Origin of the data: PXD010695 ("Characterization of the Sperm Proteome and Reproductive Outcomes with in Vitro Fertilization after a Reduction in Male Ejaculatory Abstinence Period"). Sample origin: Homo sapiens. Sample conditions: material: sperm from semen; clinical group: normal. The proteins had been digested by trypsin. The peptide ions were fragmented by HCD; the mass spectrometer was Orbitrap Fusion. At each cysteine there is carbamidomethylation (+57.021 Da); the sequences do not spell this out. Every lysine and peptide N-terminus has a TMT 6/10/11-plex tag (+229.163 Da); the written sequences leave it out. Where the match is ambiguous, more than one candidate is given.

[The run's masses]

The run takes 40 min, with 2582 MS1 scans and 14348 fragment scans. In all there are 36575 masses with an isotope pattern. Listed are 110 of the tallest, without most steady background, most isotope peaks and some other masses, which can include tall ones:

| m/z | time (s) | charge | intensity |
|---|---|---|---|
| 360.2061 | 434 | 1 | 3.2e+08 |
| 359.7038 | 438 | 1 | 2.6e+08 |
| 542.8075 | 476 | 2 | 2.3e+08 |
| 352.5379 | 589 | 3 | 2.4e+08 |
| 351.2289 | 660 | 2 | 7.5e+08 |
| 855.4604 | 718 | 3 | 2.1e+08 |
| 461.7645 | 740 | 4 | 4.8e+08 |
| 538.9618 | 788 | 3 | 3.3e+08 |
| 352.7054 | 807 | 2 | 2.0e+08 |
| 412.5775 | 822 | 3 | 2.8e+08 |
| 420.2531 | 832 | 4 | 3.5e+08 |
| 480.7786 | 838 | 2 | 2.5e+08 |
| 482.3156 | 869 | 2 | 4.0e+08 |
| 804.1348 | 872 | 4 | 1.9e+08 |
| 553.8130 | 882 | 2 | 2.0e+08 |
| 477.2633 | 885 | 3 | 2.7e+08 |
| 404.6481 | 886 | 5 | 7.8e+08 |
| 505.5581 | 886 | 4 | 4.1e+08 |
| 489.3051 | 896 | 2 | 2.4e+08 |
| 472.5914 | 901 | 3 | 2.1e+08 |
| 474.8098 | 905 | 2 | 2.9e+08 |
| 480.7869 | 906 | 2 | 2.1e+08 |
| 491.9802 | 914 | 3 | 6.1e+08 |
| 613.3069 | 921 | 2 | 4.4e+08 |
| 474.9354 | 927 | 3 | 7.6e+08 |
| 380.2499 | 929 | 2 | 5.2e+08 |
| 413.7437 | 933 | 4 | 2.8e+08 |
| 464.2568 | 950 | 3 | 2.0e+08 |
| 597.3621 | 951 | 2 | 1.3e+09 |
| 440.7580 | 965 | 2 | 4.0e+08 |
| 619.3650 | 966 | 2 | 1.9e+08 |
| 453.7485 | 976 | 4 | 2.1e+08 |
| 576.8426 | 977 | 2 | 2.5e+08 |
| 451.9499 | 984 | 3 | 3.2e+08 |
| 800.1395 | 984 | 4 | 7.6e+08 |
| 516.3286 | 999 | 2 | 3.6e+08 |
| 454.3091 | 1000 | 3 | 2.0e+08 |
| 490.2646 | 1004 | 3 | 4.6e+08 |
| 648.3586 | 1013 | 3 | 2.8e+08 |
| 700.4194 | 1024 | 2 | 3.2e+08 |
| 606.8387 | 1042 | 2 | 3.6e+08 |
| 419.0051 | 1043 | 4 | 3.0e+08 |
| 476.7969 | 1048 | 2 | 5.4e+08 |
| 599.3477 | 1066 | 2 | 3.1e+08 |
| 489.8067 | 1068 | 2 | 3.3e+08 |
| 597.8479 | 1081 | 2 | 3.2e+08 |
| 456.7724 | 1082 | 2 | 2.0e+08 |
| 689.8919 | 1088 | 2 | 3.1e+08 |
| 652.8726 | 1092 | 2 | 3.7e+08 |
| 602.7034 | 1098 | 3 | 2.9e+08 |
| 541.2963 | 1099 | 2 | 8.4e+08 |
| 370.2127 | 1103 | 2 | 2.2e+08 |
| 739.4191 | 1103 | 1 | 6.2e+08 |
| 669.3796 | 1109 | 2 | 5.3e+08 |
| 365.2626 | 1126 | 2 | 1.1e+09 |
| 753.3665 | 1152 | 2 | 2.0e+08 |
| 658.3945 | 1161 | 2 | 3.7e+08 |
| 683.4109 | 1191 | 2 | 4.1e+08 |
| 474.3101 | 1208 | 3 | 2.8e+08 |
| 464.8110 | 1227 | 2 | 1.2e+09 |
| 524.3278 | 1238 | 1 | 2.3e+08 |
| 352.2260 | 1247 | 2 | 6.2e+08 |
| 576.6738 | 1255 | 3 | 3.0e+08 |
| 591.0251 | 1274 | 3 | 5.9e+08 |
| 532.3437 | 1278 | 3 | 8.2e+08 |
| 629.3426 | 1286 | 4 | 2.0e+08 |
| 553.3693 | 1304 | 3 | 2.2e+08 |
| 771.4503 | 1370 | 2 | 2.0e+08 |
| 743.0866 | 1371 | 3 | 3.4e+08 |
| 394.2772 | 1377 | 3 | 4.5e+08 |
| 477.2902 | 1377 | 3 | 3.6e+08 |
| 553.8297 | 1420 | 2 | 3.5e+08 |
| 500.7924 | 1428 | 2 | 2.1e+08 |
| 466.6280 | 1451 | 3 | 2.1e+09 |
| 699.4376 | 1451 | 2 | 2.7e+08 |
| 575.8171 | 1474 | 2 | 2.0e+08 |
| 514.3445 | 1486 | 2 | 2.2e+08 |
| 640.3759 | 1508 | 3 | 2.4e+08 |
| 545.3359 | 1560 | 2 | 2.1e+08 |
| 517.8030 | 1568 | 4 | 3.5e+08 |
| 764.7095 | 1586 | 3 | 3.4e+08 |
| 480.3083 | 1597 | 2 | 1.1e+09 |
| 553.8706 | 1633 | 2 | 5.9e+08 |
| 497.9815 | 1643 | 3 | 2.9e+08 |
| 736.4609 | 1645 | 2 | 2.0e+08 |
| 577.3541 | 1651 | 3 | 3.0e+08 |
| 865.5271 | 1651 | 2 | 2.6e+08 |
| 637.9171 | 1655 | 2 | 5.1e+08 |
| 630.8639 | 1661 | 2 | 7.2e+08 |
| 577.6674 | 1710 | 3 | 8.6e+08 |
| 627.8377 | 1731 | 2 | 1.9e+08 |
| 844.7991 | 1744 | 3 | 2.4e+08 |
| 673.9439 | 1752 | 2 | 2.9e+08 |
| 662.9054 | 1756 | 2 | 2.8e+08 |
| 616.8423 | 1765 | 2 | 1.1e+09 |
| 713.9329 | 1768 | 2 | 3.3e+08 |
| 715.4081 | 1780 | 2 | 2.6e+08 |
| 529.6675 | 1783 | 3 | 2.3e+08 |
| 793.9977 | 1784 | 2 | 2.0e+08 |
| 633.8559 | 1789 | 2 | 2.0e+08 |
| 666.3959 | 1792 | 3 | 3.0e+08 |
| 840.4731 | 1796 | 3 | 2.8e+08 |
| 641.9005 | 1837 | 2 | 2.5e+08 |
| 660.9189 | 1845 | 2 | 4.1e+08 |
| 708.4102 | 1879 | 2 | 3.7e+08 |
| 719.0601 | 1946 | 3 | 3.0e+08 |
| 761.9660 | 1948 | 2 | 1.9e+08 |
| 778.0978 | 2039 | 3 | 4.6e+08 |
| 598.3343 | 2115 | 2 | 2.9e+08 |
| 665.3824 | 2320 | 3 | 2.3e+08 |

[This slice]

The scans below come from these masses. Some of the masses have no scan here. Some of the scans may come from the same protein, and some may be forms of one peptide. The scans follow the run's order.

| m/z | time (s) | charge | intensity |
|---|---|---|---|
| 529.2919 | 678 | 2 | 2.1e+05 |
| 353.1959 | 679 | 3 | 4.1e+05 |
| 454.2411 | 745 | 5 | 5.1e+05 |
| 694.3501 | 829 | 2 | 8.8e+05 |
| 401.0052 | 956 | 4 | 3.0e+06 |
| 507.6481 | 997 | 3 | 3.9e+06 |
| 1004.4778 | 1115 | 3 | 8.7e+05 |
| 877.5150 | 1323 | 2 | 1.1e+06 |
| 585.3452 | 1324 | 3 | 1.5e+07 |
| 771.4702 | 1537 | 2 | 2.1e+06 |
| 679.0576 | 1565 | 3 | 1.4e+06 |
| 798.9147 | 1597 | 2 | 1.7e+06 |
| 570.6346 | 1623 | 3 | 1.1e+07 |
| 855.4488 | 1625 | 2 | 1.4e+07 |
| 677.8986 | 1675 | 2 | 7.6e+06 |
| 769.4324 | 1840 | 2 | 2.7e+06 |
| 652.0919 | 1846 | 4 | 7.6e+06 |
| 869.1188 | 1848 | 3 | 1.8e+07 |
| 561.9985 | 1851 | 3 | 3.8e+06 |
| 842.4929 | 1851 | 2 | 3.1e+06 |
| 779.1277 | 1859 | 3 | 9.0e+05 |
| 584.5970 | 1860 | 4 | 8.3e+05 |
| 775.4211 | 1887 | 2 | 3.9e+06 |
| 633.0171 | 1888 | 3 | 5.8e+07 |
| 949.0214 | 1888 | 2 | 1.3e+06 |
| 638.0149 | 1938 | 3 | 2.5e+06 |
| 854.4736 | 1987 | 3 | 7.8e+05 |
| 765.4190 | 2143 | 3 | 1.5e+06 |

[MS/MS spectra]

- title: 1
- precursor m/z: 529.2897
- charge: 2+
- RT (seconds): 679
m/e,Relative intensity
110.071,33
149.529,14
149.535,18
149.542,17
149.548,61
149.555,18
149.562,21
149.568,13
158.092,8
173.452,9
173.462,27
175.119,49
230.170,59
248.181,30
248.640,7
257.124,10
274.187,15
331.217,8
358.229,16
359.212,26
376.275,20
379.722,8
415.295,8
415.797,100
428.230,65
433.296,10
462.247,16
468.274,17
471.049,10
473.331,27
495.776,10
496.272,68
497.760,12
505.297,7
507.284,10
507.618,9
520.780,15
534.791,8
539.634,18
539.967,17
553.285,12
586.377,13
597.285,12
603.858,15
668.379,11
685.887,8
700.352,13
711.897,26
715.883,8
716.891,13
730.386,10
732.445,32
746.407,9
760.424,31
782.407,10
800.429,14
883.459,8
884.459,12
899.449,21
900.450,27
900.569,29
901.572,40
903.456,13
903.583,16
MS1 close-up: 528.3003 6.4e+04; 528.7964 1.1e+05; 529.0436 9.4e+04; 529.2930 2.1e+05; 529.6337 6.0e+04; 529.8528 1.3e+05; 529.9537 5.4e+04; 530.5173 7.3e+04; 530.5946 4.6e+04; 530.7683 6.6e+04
Interpretation: QFPGSHR
Probability correct: 90%
Peaks accounted for:
175.12  y1
553.29  y5
700.35  y6
358.23  b1
505.30  b2
746.41  b5
883.46  b6
158.09  y1-NH3
520.78  precursor-NH3++
110.07  immonium H
230.17  whole tag

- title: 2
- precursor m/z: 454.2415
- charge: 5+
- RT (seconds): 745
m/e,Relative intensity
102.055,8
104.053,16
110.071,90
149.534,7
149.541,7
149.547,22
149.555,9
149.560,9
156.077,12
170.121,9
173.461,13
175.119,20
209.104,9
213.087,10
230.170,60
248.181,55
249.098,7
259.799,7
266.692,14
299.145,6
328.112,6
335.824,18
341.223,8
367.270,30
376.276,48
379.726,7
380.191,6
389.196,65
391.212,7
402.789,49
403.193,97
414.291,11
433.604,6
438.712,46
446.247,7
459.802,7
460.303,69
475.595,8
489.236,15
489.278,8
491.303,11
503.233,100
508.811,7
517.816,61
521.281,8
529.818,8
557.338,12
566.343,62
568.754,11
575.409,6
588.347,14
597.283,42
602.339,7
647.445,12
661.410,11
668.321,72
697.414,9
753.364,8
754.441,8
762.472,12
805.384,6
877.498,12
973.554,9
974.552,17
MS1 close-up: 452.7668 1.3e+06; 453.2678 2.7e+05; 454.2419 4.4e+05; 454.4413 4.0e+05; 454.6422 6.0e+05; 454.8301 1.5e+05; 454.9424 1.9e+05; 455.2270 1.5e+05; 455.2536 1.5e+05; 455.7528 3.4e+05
Interpretation: HDDAHAEMPDDAKK
Probability correct: 99%
Peaks accounted for:
376.28  y1
367.27  y2++
402.79  y3++
460.30  y4++
517.82  y5++
566.34  y6++
597.28  b3
299.15  b3++
668.32  b4
805.38  b5
403.19  b5++
438.71  b6++
503.23  b7++
335.82  b7+++
568.75  b8++
508.81  y5-H2O++
557.34  y6-H2O++
209.10  int AH
213.09  int PD
328.11  int PDD
102.06  immonium E
104.05  immonium M
110.07  immonium H
230.17  whole tag

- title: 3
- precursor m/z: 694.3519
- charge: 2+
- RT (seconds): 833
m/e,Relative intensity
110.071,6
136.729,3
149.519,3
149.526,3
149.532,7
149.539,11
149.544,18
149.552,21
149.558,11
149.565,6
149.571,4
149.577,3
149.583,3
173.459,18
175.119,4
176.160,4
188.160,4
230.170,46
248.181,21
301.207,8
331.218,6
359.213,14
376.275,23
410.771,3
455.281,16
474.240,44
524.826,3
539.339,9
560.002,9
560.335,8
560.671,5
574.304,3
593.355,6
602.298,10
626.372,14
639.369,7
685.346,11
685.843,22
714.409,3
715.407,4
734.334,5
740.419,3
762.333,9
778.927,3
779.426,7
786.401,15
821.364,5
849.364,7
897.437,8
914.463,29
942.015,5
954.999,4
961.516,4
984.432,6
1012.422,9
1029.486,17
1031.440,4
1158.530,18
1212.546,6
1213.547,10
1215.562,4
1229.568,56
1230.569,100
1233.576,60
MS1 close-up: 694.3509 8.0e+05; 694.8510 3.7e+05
Interpretation: EDQCSYK
Probability correct: 99%
Peaks accounted for:
376.28  y1
539.34  y2
626.37  y3
786.40  y4
914.46  y5
1029.49  y6
359.21  b1
474.24  b2
602.30  b3
762.33  b4
849.36  b5
1012.42  b6
897.44  y5-NH3
331.22  a1
574.30  a3
734.33  a4
821.36  a5
984.43  a6
685.35  precursor-H2O++
685.84  precursor-NH3++
230.17  whole tag

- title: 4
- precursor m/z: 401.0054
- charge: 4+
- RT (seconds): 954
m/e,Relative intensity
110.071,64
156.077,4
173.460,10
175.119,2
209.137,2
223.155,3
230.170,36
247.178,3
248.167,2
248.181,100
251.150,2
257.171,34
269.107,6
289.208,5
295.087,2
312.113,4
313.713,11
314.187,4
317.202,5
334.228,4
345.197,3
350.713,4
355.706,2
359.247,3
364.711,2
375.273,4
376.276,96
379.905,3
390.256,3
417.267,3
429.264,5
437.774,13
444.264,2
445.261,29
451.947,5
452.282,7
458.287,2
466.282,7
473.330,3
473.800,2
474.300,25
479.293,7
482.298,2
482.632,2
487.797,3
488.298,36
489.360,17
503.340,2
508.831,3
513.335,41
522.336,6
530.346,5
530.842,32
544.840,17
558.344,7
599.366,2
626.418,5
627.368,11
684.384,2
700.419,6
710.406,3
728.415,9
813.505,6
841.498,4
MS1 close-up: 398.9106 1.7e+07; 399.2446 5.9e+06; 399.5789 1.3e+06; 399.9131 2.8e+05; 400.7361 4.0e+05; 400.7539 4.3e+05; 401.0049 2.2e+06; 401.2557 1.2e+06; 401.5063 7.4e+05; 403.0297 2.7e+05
Interpretation: KDSVSLHK
Probability correct: 80%
Alternative assignments: anything else (20%)
Peaks accounted for:
376.28  y1
513.34  y2
257.17  y2++
626.42  y3
313.71  y3++
488.30  b5++
544.84  b6++
359.25  y1-NH3
479.29  b5-H2O++
223.16  int LH-CO
251.15  int LH
110.07  immonium H
230.17  whole tag

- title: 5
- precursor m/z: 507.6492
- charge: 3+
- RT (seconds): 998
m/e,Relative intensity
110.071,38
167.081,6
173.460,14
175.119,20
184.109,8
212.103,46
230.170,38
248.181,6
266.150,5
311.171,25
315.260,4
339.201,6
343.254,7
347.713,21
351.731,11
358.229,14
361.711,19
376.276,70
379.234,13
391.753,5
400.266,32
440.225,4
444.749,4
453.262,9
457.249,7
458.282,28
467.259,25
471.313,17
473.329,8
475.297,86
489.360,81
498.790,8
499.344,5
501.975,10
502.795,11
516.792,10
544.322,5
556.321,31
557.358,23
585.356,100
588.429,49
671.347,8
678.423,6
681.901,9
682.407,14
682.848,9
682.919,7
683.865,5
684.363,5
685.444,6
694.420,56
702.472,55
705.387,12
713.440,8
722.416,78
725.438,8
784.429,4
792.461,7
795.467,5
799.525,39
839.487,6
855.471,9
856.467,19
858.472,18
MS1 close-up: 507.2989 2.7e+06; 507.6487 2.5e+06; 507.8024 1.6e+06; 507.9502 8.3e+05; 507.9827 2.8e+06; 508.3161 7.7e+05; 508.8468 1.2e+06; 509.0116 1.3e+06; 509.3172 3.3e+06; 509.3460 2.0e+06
Interpretation: QLNHPNVIK
Probability correct: 99%
Peaks accounted for:
376.28  y1
489.36  y2
588.43  y3
702.47  y4
799.53  y5
400.27  y5++
358.23  b1
471.31  b2
585.36  b3
722.42  b4
361.71  b4++
467.26  b6++
516.79  b7++
685.44  y4-NH3
391.75  y5-NH3++
705.39  b4-NH3
557.36  a3
694.42  a4
501.98  precursor-NH3+++
184.11  int PN-CO
212.10  int PN
311.17  int PNV
110.07  immonium H
230.17  whole tag

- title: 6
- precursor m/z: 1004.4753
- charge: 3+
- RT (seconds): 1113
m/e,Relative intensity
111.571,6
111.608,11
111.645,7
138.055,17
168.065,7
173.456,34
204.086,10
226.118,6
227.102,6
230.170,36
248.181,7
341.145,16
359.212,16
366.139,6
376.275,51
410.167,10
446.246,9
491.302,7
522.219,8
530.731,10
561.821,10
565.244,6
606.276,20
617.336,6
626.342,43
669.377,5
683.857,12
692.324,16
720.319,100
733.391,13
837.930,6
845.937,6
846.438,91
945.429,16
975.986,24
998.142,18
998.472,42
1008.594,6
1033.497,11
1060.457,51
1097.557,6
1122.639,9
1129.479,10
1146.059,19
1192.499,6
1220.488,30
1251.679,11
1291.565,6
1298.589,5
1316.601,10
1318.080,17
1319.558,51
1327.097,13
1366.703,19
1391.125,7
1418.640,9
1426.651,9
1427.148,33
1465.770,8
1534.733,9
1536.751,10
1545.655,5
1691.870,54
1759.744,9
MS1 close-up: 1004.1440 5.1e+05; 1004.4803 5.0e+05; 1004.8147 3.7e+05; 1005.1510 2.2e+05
Interpretation: ESCNPQDCVPEVDENCKDK via the M+1 peak
Probability correct: 99%
Peaks accounted for:
376.28  y1
491.30  y2
1008.59  y4
1122.64  y5
561.82  y5++
1251.68  y6
626.34  y6++
1366.70  y7
683.86  y7++
1465.77  y8
733.39  y8++
1691.87  y10
846.44  y10++
975.99  y12++
1033.50  y13++
1146.06  y15++
359.21  b1
446.25  b2
606.28  b3
720.32  b4
945.43  b6
1060.46  b7
1220.49  b8
1319.56  b9
1545.66  b11
1759.74  b13
1318.08  b18++
617.34  y6-H2O++
837.93  y10-NH3++
692.32  a4
1192.50  a8
1291.57  a9
998.14  precursor-H2O+++
998.47  precursor-NH3+++
226.12  int PQ
227.10  int PE
341.15  int PQD
230.17  whole tag

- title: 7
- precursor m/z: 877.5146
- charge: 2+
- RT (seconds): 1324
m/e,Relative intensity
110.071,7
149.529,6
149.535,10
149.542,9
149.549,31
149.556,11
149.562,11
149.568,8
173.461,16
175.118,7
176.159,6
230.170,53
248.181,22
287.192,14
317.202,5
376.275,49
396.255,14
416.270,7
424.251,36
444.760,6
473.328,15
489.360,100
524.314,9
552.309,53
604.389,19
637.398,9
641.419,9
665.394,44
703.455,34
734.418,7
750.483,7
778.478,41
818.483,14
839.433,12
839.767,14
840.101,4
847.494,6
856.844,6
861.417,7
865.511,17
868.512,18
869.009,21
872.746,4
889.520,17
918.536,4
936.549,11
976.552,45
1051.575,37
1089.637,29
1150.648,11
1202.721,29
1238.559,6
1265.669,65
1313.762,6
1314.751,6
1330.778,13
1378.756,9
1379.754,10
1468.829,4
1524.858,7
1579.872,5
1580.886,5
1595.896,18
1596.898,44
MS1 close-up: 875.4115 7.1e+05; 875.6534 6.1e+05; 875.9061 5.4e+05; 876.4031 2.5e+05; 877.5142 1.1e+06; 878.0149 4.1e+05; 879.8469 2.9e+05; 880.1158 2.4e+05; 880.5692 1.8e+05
Interpretation: GHQLLSADVDIK
Probability correct: 99%
Peaks accounted for:
376.28  y1
489.36  y2
604.39  y3
703.46  y4
818.48  y5
889.52  y6
976.55  y7
1089.64  y8
1202.72  y9
1330.78  y10
734.42  y11++
287.19  b1
424.25  b2
552.31  b3
665.39  b4
778.48  b5
865.51  b6
936.55  b7
1051.58  b8
1150.65  b9
1265.67  b10
1378.76  b11
1313.76  y10-NH3
847.49  b6-H2O
918.54  b7-H2O
396.26  a2
524.31  a3
637.40  a4
750.48  a5
868.51  precursor-H2O++
869.01  precursor-NH3++
110.07  immonium H
230.17  whole tag
1379.75  b11 isotope

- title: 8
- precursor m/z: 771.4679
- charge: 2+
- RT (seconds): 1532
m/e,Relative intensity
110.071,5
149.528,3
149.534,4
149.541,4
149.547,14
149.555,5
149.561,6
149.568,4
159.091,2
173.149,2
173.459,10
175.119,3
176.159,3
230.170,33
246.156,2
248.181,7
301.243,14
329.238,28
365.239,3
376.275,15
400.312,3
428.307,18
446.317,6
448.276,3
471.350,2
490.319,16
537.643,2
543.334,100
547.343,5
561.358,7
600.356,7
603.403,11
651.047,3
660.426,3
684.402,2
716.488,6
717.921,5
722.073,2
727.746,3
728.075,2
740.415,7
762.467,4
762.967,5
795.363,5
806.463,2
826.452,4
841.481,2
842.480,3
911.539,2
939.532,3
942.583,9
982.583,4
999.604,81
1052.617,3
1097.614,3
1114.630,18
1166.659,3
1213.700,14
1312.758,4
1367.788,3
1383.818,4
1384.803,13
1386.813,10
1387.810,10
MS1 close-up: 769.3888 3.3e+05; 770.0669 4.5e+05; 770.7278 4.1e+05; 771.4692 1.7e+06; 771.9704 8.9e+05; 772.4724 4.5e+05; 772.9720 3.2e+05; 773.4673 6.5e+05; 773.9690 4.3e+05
Interpretation: VVN(deam)GPEILNK
Probability correct: 99%
Peaks accounted for:
376.28  y1
490.32  y2
603.40  y3
716.49  y4
942.58  y6
999.60  y7
1114.63  y8
1213.70  y9
329.24  b1
428.31  b2
543.33  b3
600.36  b4
826.45  b6
939.53  b7
1052.62  b8
1166.66  b9
982.58  y7-NH3
1097.61  y8-NH3
301.24  a1
400.31  a2
911.54  a7
762.47  precursor-H2O++
230.17  whole tag
762.97  precursor-H2O++ isotope

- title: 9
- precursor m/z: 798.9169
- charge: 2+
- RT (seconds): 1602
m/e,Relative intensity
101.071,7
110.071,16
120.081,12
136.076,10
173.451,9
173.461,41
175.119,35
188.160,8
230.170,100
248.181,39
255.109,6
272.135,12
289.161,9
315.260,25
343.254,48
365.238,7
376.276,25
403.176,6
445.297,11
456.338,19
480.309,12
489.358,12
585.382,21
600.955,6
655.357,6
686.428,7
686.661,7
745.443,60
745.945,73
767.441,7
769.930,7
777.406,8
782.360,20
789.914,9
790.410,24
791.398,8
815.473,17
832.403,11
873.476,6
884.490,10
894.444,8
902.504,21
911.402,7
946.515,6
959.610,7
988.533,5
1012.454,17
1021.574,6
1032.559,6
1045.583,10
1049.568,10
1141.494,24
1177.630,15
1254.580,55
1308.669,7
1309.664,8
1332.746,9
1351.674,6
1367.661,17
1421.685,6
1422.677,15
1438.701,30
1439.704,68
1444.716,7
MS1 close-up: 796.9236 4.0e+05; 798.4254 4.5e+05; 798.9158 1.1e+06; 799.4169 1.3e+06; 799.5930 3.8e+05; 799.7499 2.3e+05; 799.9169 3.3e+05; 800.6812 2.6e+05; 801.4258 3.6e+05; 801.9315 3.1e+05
Interpretation: LLETESFQMNR
Probability correct: 99%
Peaks accounted for:
175.12  y1
289.16  y2
782.36  y6
911.40  y7
1012.45  y8
1141.49  y9
1254.58  y10
343.25  b1
456.34  b2
585.38  b3
686.43  b4
815.47  b5
902.50  b6
1049.57  b7
1177.63  b8
1308.67  b9
272.14  y2-NH3
403.18  y3-NH3
884.49  b6-H2O
315.26  a1
1021.57  a7
789.91  precursor-H2O++
790.41  precursor-NH3++
101.07  immonium Q
120.08  immonium F
230.17  whole tag
1309.66  b9 isotope

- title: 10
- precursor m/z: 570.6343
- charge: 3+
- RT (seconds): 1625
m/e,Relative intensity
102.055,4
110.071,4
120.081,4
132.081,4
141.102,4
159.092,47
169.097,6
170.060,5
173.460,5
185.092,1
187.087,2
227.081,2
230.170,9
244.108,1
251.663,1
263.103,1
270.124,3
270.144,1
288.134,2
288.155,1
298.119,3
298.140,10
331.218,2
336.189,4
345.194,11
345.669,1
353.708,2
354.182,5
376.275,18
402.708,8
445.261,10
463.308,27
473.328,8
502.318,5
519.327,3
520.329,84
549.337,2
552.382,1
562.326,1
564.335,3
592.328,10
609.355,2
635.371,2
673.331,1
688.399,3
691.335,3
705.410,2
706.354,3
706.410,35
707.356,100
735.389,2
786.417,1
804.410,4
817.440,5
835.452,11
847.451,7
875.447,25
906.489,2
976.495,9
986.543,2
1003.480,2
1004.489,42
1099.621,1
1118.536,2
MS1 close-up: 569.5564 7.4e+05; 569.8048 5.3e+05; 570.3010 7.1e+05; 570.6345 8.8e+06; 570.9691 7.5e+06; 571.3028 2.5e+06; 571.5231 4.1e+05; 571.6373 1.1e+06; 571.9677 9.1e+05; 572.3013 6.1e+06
Interpretation: TNFDPAEWGSK
Probability correct: 99%
Peaks accounted for:
376.28  y1
463.31  y2
520.33  y3
706.41  y4
353.71  y4++
835.45  y5
906.49  y6
331.22  b1
445.26  b2
592.33  b3
707.36  b4
804.41  b5
875.45  b6
1004.49  b7
502.32  y3-H2O
251.66  y3-H2O++
688.40  y4-H2O
345.19  y4-NH3++
817.44  y5-H2O
564.34  a3
847.45  a6
976.50  a7
141.10  int PA-CO
169.10  int PA
244.11  int WG
263.10  int FD
298.14  int PAE
102.06  immonium E
120.08  immonium F
159.09  immonium W
230.17  whole tag

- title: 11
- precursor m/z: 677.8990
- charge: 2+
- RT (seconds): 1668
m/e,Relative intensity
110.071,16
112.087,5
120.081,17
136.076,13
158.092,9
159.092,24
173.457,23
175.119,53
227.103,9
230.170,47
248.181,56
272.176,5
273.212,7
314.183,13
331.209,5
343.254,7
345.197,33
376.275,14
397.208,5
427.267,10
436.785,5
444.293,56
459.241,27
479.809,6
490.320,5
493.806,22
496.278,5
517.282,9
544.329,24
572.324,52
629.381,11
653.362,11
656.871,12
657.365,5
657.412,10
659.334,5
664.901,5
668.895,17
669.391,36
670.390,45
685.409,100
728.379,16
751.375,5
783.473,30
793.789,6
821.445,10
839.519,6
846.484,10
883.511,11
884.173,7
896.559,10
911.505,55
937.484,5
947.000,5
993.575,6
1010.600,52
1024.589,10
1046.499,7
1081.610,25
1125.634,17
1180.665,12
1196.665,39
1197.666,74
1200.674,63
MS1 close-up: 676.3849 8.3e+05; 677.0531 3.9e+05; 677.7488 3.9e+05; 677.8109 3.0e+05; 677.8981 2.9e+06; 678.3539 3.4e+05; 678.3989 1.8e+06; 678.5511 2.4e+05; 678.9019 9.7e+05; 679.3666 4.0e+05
Interpretation: DNILPELGVR
Probability correct: 99%
Peaks accounted for:
175.12  y1
331.21  y3
444.29  y4
670.39  y6
783.47  y7
896.56  y8
1010.60  y9
345.20  b1
459.24  b2
572.32  b3
685.41  b4
911.51  b6
1024.59  b7
1081.61  b8
158.09  y1-NH3
314.18  y3-NH3
427.27  y4-NH3
653.36  y6-NH3
993.58  y9-NH3
544.33  a3
657.41  a4
883.51  a6
668.90  precursor-H2O++
669.39  precursor-NH3++
227.10  int PE
397.21  int PELG
496.28  int PELGV
112.09  immonium R-NH3
230.17  whole tag

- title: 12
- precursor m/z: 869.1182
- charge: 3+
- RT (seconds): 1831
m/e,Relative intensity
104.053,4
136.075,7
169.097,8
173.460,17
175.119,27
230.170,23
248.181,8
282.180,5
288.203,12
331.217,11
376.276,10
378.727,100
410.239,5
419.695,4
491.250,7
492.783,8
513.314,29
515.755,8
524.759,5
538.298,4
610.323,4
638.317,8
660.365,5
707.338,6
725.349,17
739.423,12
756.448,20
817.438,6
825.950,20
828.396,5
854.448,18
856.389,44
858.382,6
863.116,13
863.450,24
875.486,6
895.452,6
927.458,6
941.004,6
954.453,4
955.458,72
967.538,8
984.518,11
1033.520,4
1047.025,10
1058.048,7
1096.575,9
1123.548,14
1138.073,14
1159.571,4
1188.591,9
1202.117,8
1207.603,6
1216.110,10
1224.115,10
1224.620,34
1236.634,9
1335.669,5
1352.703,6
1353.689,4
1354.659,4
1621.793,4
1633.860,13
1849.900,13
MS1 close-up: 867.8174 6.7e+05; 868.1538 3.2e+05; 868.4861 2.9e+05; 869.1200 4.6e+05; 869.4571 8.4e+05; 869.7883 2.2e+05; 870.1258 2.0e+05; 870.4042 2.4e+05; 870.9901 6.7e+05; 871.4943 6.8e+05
Interpretation: TCFSMVPALQQELDSRPQLR
Probability correct: 99%
Peaks accounted for:
175.12  y1
288.20  y2
513.31  y4
756.45  y6
378.73  y6++
492.78  y8++
825.95  y14++
875.49  y15++
941.00  y16++
984.52  y17++
1058.05  y18++
1138.07  y19++
331.22  b1
491.25  b2
638.32  b3
725.35  b4
856.39  b5
955.46  b6
1123.55  b8
1236.63  b9
1621.79  b12
1849.90  b14
1047.03  b16++
1159.57  b18++
1216.11  b19++
739.42  y6-NH3
854.45  y7-NH3
967.54  y8-NH3
1096.58  y9-NH3
1352.70  y11-NH3
1633.86  y14-NH3
817.44  y14-NH3++
707.34  b4-H2O
1207.60  b19-NH3++
610.32  a3
828.40  a5
927.46  a6
863.12  precursor-H2O+++
863.45  precursor-NH3+++
169.10  int PA
282.18  int PAL
410.24  int PALQ
538.30  int PALQQ
104.05  immonium M
230.17  whole tag

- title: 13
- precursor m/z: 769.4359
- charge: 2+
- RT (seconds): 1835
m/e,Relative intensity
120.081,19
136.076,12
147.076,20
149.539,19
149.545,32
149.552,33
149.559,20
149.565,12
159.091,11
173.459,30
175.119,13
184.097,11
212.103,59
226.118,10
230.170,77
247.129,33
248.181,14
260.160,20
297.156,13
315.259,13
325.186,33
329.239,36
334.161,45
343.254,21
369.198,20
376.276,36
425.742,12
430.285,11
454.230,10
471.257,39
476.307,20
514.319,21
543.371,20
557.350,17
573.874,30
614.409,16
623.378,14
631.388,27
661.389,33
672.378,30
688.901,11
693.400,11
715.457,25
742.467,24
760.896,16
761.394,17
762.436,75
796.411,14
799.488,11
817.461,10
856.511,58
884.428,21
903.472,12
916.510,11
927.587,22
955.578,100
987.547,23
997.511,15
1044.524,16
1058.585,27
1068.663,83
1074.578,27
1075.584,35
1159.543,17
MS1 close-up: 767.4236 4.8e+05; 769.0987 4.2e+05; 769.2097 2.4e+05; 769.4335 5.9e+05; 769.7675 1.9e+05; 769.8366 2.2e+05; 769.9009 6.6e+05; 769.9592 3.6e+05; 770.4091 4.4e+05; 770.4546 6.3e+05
Interpretation: no confident match

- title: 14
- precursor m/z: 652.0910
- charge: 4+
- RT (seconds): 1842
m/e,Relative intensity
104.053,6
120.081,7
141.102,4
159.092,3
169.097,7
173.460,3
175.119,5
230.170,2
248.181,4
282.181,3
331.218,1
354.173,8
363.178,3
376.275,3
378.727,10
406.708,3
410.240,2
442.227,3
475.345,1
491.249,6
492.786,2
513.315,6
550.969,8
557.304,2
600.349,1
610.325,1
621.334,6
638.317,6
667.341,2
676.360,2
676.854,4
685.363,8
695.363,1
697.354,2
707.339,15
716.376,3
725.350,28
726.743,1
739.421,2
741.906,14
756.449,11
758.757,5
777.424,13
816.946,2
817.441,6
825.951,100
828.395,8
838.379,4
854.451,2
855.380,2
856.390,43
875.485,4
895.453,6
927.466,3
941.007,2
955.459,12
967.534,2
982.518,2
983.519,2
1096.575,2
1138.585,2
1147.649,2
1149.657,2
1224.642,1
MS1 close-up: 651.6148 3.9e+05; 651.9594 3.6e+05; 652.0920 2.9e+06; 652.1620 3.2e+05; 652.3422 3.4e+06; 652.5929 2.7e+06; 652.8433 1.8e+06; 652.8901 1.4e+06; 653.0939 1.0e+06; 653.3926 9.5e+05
The same neutral mass as scan 12, in a different charge state and at about the same time. Shared peaks include scan 12's y1, y4, y6, y6++, y8++, y14++, y15++ and y16++.
Interpretation: TCFSMVPALQQELDSRPQLR
Probability correct: 99%
Peaks accounted for:
175.12  y1
513.32  y4
756.45  y6
378.73  y6++
492.79  y8++
557.30  y9++
621.33  y10++
685.36  y11++
741.91  y12++
777.42  y13++
825.95  y14++
550.97  y14+++
875.49  y15++
941.01  y16++
331.22  b1
491.25  b2
638.32  b3
725.35  b4
856.39  b5
955.46  b6
739.42  y6-NH3
854.45  y7-NH3
967.53  y8-NH3
1096.58  y9-NH3
1224.64  y10-NH3
676.36  y11-H2O++
676.85  y11-NH3++
816.95  y14-H2O++
817.44  y14-NH3++
707.34  b4-H2O
838.38  b5-H2O
610.33  a3
697.35  a4
828.40  a5
927.47  a6
141.10  int PA-CO
169.10  int PA
282.18  int PAL
410.24  int PALQ
667.34  int PALQQE
104.05  immonium M
120.08  immonium F
230.17  whole tag

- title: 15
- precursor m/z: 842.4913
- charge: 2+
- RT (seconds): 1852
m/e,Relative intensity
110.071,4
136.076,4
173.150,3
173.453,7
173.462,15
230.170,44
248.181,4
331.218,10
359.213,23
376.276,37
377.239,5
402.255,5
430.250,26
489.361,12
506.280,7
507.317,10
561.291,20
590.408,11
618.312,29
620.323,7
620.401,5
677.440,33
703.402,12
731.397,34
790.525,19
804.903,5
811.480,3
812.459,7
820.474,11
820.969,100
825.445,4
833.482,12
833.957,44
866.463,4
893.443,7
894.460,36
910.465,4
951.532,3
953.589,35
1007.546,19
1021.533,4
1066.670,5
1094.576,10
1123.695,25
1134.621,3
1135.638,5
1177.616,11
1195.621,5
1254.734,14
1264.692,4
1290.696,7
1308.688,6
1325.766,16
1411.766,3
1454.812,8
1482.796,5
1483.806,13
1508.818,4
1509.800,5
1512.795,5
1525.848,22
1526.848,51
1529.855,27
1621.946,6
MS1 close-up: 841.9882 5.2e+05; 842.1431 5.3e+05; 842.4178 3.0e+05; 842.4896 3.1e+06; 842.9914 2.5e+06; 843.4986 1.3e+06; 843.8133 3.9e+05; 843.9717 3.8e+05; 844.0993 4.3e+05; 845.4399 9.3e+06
Interpretation: EAMGIYISTLK
Probability correct: 99%
Peaks accounted for:
376.28  y1
489.36  y2
590.41  y3
677.44  y4
790.53  y5
953.59  y6
1066.67  y7
1123.70  y8
1254.73  y9
1325.77  y10
359.21  b1
430.25  b2
561.29  b3
618.31  b4
731.40  b5
894.46  b6
1007.55  b7
1094.58  b8
1195.62  b9
1177.62  b9-H2O
1290.70  b10-H2O
331.22  a1
402.26  a2
703.40  a5
866.46  a6
833.48  precursor-H2O++
136.08  immonium Y
230.17  whole tag

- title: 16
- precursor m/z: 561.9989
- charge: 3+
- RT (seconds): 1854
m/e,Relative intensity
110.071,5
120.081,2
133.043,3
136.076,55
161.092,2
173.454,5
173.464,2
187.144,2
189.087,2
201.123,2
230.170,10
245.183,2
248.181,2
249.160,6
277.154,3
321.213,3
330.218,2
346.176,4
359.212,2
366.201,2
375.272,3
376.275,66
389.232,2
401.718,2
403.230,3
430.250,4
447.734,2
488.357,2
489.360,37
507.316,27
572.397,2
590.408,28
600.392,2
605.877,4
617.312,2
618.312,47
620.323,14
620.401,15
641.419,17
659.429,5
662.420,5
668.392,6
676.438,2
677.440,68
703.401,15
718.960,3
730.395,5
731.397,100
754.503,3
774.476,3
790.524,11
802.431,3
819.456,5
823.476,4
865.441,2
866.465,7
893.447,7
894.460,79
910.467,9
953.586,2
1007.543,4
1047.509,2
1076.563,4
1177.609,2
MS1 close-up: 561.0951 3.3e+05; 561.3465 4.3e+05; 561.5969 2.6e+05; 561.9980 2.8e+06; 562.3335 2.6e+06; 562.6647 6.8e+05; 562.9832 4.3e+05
Same neutral mass as scan 15, at another charge and at about the same time. The peaks in common include that scan's b6, b7, y1, y2, y3, y4, y5 and y6.
Interpretation: EAMGIYISTLK
Probability correct: 99%
Peaks accounted for:
376.28  y1
489.36  y2
245.18  y2++
590.41  y3
677.44  y4
790.52  y5
953.59  y6
359.21  b1
430.25  b2
618.31  b4
731.40  b5
894.46  b6
1007.54  b7
572.40  y3-H2O
659.43  y4-H2O
330.22  y4-H2O++
1076.56  b8-H2O
1177.61  b9-H2O
703.40  a5
866.47  a6
161.09  int ST-CO
189.09  int ST
201.12  int IS
249.16  int IY-CO
277.15  int IY
136.08  immonium Y
230.17  whole tag

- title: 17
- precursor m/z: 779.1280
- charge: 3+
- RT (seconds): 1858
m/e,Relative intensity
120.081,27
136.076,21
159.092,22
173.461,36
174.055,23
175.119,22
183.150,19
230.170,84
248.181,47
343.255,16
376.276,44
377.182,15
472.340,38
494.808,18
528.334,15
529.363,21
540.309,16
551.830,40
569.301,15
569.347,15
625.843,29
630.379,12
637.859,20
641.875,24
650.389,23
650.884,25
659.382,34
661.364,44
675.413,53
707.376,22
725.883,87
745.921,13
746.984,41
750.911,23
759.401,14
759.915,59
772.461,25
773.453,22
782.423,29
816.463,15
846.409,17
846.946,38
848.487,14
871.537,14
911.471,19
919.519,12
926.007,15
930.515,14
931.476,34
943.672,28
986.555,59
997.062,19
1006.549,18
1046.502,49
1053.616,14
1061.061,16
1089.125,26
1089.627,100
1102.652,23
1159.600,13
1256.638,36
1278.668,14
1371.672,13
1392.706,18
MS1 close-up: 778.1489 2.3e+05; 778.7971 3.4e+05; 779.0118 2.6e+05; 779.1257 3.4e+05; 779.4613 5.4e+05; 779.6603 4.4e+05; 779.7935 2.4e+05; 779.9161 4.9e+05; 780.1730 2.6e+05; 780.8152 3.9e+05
Interpretation: LGQMIVDYENPLKK
Probability correct: 99%
Peaks accounted for:
376.28  y1
943.67  y4
472.34  y4++
529.36  y5++
675.41  y7++
997.06  y13++
343.26  b1
528.33  b3
659.38  b4
772.46  b5
986.56  b7
1278.67  b9
1392.71  b10
773.45  precursor-NH3+++
136.08  immonium Y
230.17  whole tag

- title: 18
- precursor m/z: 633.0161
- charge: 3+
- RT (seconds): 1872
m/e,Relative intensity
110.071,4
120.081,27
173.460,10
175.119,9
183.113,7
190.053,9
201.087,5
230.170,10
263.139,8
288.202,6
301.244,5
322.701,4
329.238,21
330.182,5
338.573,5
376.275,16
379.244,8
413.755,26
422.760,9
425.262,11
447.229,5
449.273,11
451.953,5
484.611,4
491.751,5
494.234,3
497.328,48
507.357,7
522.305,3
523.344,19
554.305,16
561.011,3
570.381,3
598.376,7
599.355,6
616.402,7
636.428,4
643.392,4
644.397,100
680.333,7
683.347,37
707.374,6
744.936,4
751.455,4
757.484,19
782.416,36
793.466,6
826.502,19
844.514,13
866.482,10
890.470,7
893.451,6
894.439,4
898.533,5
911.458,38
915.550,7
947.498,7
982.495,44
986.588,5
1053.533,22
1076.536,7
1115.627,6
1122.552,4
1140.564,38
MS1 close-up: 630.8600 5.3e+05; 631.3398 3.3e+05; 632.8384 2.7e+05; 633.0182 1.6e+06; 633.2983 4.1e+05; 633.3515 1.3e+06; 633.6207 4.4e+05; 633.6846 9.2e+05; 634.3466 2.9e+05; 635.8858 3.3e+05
Interpretation: VPAFLSAAEVEEHLR
Probability correct: 99%
Peaks accounted for:
175.12  y1
288.20  y2
425.26  y3
554.31  y4
683.35  y5
782.42  y6
911.46  y7
982.50  y8
491.75  y8++
1053.53  y9
1140.56  y10
329.24  b1
497.33  b3
644.40  b4
757.48  b5
844.51  b6
915.55  b7
986.59  b8
1115.63  b9
893.45  y7-H2O
894.44  y7-NH3
447.23  y7-H2O++
1122.55  y10-H2O
826.50  b6-H2O
301.24  a1
616.40  a4
201.09  int AE
110.07  immonium H
120.08  immonium F
230.17  whole tag

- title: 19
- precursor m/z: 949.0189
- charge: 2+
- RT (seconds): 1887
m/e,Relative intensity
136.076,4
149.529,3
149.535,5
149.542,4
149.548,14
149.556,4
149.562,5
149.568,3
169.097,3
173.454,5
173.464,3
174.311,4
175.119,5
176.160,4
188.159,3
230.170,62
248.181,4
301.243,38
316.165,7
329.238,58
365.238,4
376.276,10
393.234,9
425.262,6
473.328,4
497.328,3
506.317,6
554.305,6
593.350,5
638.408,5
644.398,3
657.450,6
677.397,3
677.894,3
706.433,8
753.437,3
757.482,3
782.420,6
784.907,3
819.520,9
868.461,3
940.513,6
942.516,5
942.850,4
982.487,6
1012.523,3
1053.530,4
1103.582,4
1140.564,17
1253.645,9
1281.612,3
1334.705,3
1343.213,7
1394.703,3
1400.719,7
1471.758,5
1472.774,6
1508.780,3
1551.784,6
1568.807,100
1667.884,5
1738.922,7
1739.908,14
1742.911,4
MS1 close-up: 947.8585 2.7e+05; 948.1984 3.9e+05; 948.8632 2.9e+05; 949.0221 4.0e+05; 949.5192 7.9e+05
The same neutral mass as scan 18, at another charge and at about the same time. Recurring here: scan 18's b5, y1, y3, y4, y6, y8, y9 and y10.
Interpretation: VPAFLSAAEVEEHLR
Probability correct: 99%
Peaks accounted for:
175.12  y1
425.26  y3
554.31  y4
782.42  y6
982.49  y8
1053.53  y9
1140.56  y10
1253.65  y11
1400.72  y12
1471.76  y13
1568.81  y14
784.91  y14++
329.24  b1
497.33  b3
644.40  b4
757.48  b5
1472.77  b12
1551.78  y14-NH3
301.24  a1
940.51  precursor-NH3++
169.10  int PA
316.17  int PAF
230.17  whole tag

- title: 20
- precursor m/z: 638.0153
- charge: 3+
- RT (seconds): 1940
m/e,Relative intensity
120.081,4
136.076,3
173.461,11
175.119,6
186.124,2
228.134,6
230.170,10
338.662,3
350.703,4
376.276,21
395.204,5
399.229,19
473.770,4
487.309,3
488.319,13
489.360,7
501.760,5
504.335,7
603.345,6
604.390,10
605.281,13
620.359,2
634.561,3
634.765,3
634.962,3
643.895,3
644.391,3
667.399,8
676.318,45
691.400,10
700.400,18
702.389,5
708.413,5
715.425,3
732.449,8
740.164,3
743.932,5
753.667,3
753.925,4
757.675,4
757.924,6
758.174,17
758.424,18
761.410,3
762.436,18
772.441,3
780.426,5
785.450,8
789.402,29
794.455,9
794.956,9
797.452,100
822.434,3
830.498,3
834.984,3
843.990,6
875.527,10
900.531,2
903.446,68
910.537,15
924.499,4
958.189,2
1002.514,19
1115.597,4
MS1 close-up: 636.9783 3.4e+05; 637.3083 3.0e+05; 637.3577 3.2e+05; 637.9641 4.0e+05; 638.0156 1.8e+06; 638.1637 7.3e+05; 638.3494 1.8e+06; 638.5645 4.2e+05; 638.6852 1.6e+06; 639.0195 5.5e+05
Interpretation: DMEALNVLPPDVLTR
Probability correct: 90%
Peaks accounted for:
175.12  y1
488.32  y4
603.35  y5
700.40  y6
350.70  y6++
797.45  y7
399.23  y7++
910.54  y8
605.28  b3
676.32  b4
789.40  b5
903.45  b6
1002.51  b7
1115.60  b8
186.12  y3-H2O++
780.43  y7-NH3
761.41  a5
228.13  int LN
230.17  whole tag
Probable co-eluting peptide: VAGYAALLEQYQK (3+, m/z 638.04): y1 376.28, y2 504.34, b4 620.36, y3 667.40, b5 691.40, b6 762.44, y5 924.50

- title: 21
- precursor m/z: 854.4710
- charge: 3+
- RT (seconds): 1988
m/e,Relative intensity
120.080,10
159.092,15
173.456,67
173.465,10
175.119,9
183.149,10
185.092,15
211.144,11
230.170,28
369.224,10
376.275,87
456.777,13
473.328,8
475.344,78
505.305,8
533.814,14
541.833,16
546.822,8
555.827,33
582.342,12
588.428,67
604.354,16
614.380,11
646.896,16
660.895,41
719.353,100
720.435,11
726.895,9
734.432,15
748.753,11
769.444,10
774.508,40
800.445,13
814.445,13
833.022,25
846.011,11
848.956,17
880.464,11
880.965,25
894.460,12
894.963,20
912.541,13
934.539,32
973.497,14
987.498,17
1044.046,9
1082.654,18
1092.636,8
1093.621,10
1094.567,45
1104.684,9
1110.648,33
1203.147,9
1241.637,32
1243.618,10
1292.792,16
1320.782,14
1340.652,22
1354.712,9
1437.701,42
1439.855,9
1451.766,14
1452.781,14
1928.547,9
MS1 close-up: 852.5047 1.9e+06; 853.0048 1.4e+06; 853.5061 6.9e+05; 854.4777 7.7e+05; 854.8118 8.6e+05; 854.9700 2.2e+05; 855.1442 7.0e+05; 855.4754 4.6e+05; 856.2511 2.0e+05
Interpretation: RVELQGPTPLFCCWLVK
Probability correct: 90%
Peaks accounted for:
376.28  y1
475.34  y2
588.43  y3
774.51  y4
934.54  y5
1094.57  y6
1241.64  y7
1354.71  y8
1451.77  y9
614.38  b3
912.54  b6
456.78  b6++
505.31  b7++
1110.65  b8
555.83  b8++
604.35  b9++
1320.78  b10
660.90  b10++
734.43  b11++
814.45  b12++
894.46  b13++
987.50  b14++
1044.05  b15++
1092.64  b8-H2O
1093.62  b8-NH3
546.82  b8-H2O++
1082.65  a8
1292.79  a10
183.15  int PL-CO
211.14  int PL
120.08  immonium F
159.09  immonium W
230.17  whole tag
894.96  b13++ isotope
1452.78  y9 isotope

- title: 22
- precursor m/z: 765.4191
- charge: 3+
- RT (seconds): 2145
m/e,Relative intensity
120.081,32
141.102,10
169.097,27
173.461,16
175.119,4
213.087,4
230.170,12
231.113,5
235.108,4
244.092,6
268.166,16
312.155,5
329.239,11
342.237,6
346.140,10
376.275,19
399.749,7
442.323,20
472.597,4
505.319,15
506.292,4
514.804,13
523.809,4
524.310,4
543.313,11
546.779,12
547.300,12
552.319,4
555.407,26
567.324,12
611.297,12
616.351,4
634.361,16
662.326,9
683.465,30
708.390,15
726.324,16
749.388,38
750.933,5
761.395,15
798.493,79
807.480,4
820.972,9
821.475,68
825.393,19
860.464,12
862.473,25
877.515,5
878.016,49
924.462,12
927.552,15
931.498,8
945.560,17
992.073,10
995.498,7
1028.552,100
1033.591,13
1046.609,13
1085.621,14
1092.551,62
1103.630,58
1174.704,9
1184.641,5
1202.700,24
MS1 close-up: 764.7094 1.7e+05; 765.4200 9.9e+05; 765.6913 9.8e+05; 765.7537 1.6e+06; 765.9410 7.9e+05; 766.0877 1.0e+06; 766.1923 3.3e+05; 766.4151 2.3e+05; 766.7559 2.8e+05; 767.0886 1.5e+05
Interpretation: VILQDFTGVPAVVDFAAM(ox)R
Probability correct: 99%
Peaks accounted for:
175.12  y1
611.30  y5
726.32  y6
825.39  y7
924.46  y8
995.50  y9
1092.55  y10
546.78  y10++
329.24  b1
442.32  b2
555.41  b3
683.47  b4
798.49  b5
945.56  b6
1046.61  b7
1103.63  b8
1202.70  b9
547.30  y5-CH4SO
662.33  y6-CH4SO
761.40  y7-CH4SO
860.46  y8-CH4SO
931.50  y9-CH4SO
1028.55  y10-CH4SO
1184.64  y12-CH4SO
927.55  b6-H2O
1085.62  b8-H2O
1174.70  a9
141.10  int PA-CO
169.10  int PA
244.09  int QD
268.17  int VPA
120.08  immonium F
230.17  whole tag

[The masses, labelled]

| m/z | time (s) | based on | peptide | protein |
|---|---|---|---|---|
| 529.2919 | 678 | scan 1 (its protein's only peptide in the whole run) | QFPGSHR | EMC2 (rests on one peptide) |
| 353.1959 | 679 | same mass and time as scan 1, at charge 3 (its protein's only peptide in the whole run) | QFPGSHR | EMC2 (rests on one peptide) |
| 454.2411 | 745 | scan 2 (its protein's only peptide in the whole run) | HDDAHAEMPDDAKK | NAP1L5 (rests on one peptide) |
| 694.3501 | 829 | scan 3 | EDQCSYK | CRBN |
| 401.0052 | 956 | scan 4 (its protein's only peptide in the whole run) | KDSVSLHK (uncertain) | USP24, if the peptide is right (rests on one peptide) |
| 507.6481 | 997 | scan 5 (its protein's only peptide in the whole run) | QLNHPNVIK | NEK7 (rests on one peptide) |
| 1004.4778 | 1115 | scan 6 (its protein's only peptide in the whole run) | ESCNPQDCVPEVDENCKDK via the M+1 peak | THSD4 (rests on one peptide) |
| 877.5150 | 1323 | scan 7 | GHQLLSADVDIK | NSF |
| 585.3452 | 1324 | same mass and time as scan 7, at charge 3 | GHQLLSADVDIK | NSF |
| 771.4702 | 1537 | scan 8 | VVN(deam)GPEILNK | NSF |
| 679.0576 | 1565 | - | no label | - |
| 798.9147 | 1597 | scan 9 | LLETESFQMNR | ACACA |
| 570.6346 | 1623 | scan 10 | TNFDPAEWGSK | SPA17 |
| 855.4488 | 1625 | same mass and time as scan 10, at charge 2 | TNFDPAEWGSK | SPA17 |
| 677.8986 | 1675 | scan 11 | DNILPELGVR | CARS1 |
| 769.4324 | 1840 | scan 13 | no label | - |
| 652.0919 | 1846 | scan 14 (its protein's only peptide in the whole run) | TCFSMVPALQQELDSRPQLR | ISOC2 (rests on one peptide) |
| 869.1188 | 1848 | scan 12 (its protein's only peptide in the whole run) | TCFSMVPALQQELDSRPQLR | ISOC2 (rests on one peptide) |
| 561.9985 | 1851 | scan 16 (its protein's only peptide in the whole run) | EAMGIYISTLK | AHSA1 (rests on one peptide) |
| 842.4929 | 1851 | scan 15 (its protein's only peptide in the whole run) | EAMGIYISTLK | AHSA1 (rests on one peptide) |
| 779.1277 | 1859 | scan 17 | LGQMIVDYENPLKK | NCKAP1 |
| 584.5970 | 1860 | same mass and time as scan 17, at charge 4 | LGQMIVDYENPLKK | NCKAP1 |
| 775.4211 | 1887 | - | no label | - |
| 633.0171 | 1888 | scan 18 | VPAFLSAAEVEEHLR | CRYM |
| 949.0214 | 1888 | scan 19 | VPAFLSAAEVEEHLR | CRYM |
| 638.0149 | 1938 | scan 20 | DMEALNVLPPDVLTR | CARS1 |
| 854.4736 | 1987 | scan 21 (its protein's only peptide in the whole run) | RVELQGPTPLFCCWLVK | PASK (rests on one peptide) |
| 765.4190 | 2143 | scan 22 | VILQDFTGVPAVVDFAAM(ox)R | ACO1 |

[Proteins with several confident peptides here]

- Scans 7 and 8: 2 peptides of Vesicle-fusing ATPase (NSF, P46459). These scans cover residues 284-293 and 416-427 of its 744 residues.
- Scans 11 and 20: 2 peptides of Cysteine--tRNA ligase, cytoplasmic (CARS1, P49589). These scans cover residues 226-240 and 619-628 of its 748 residues.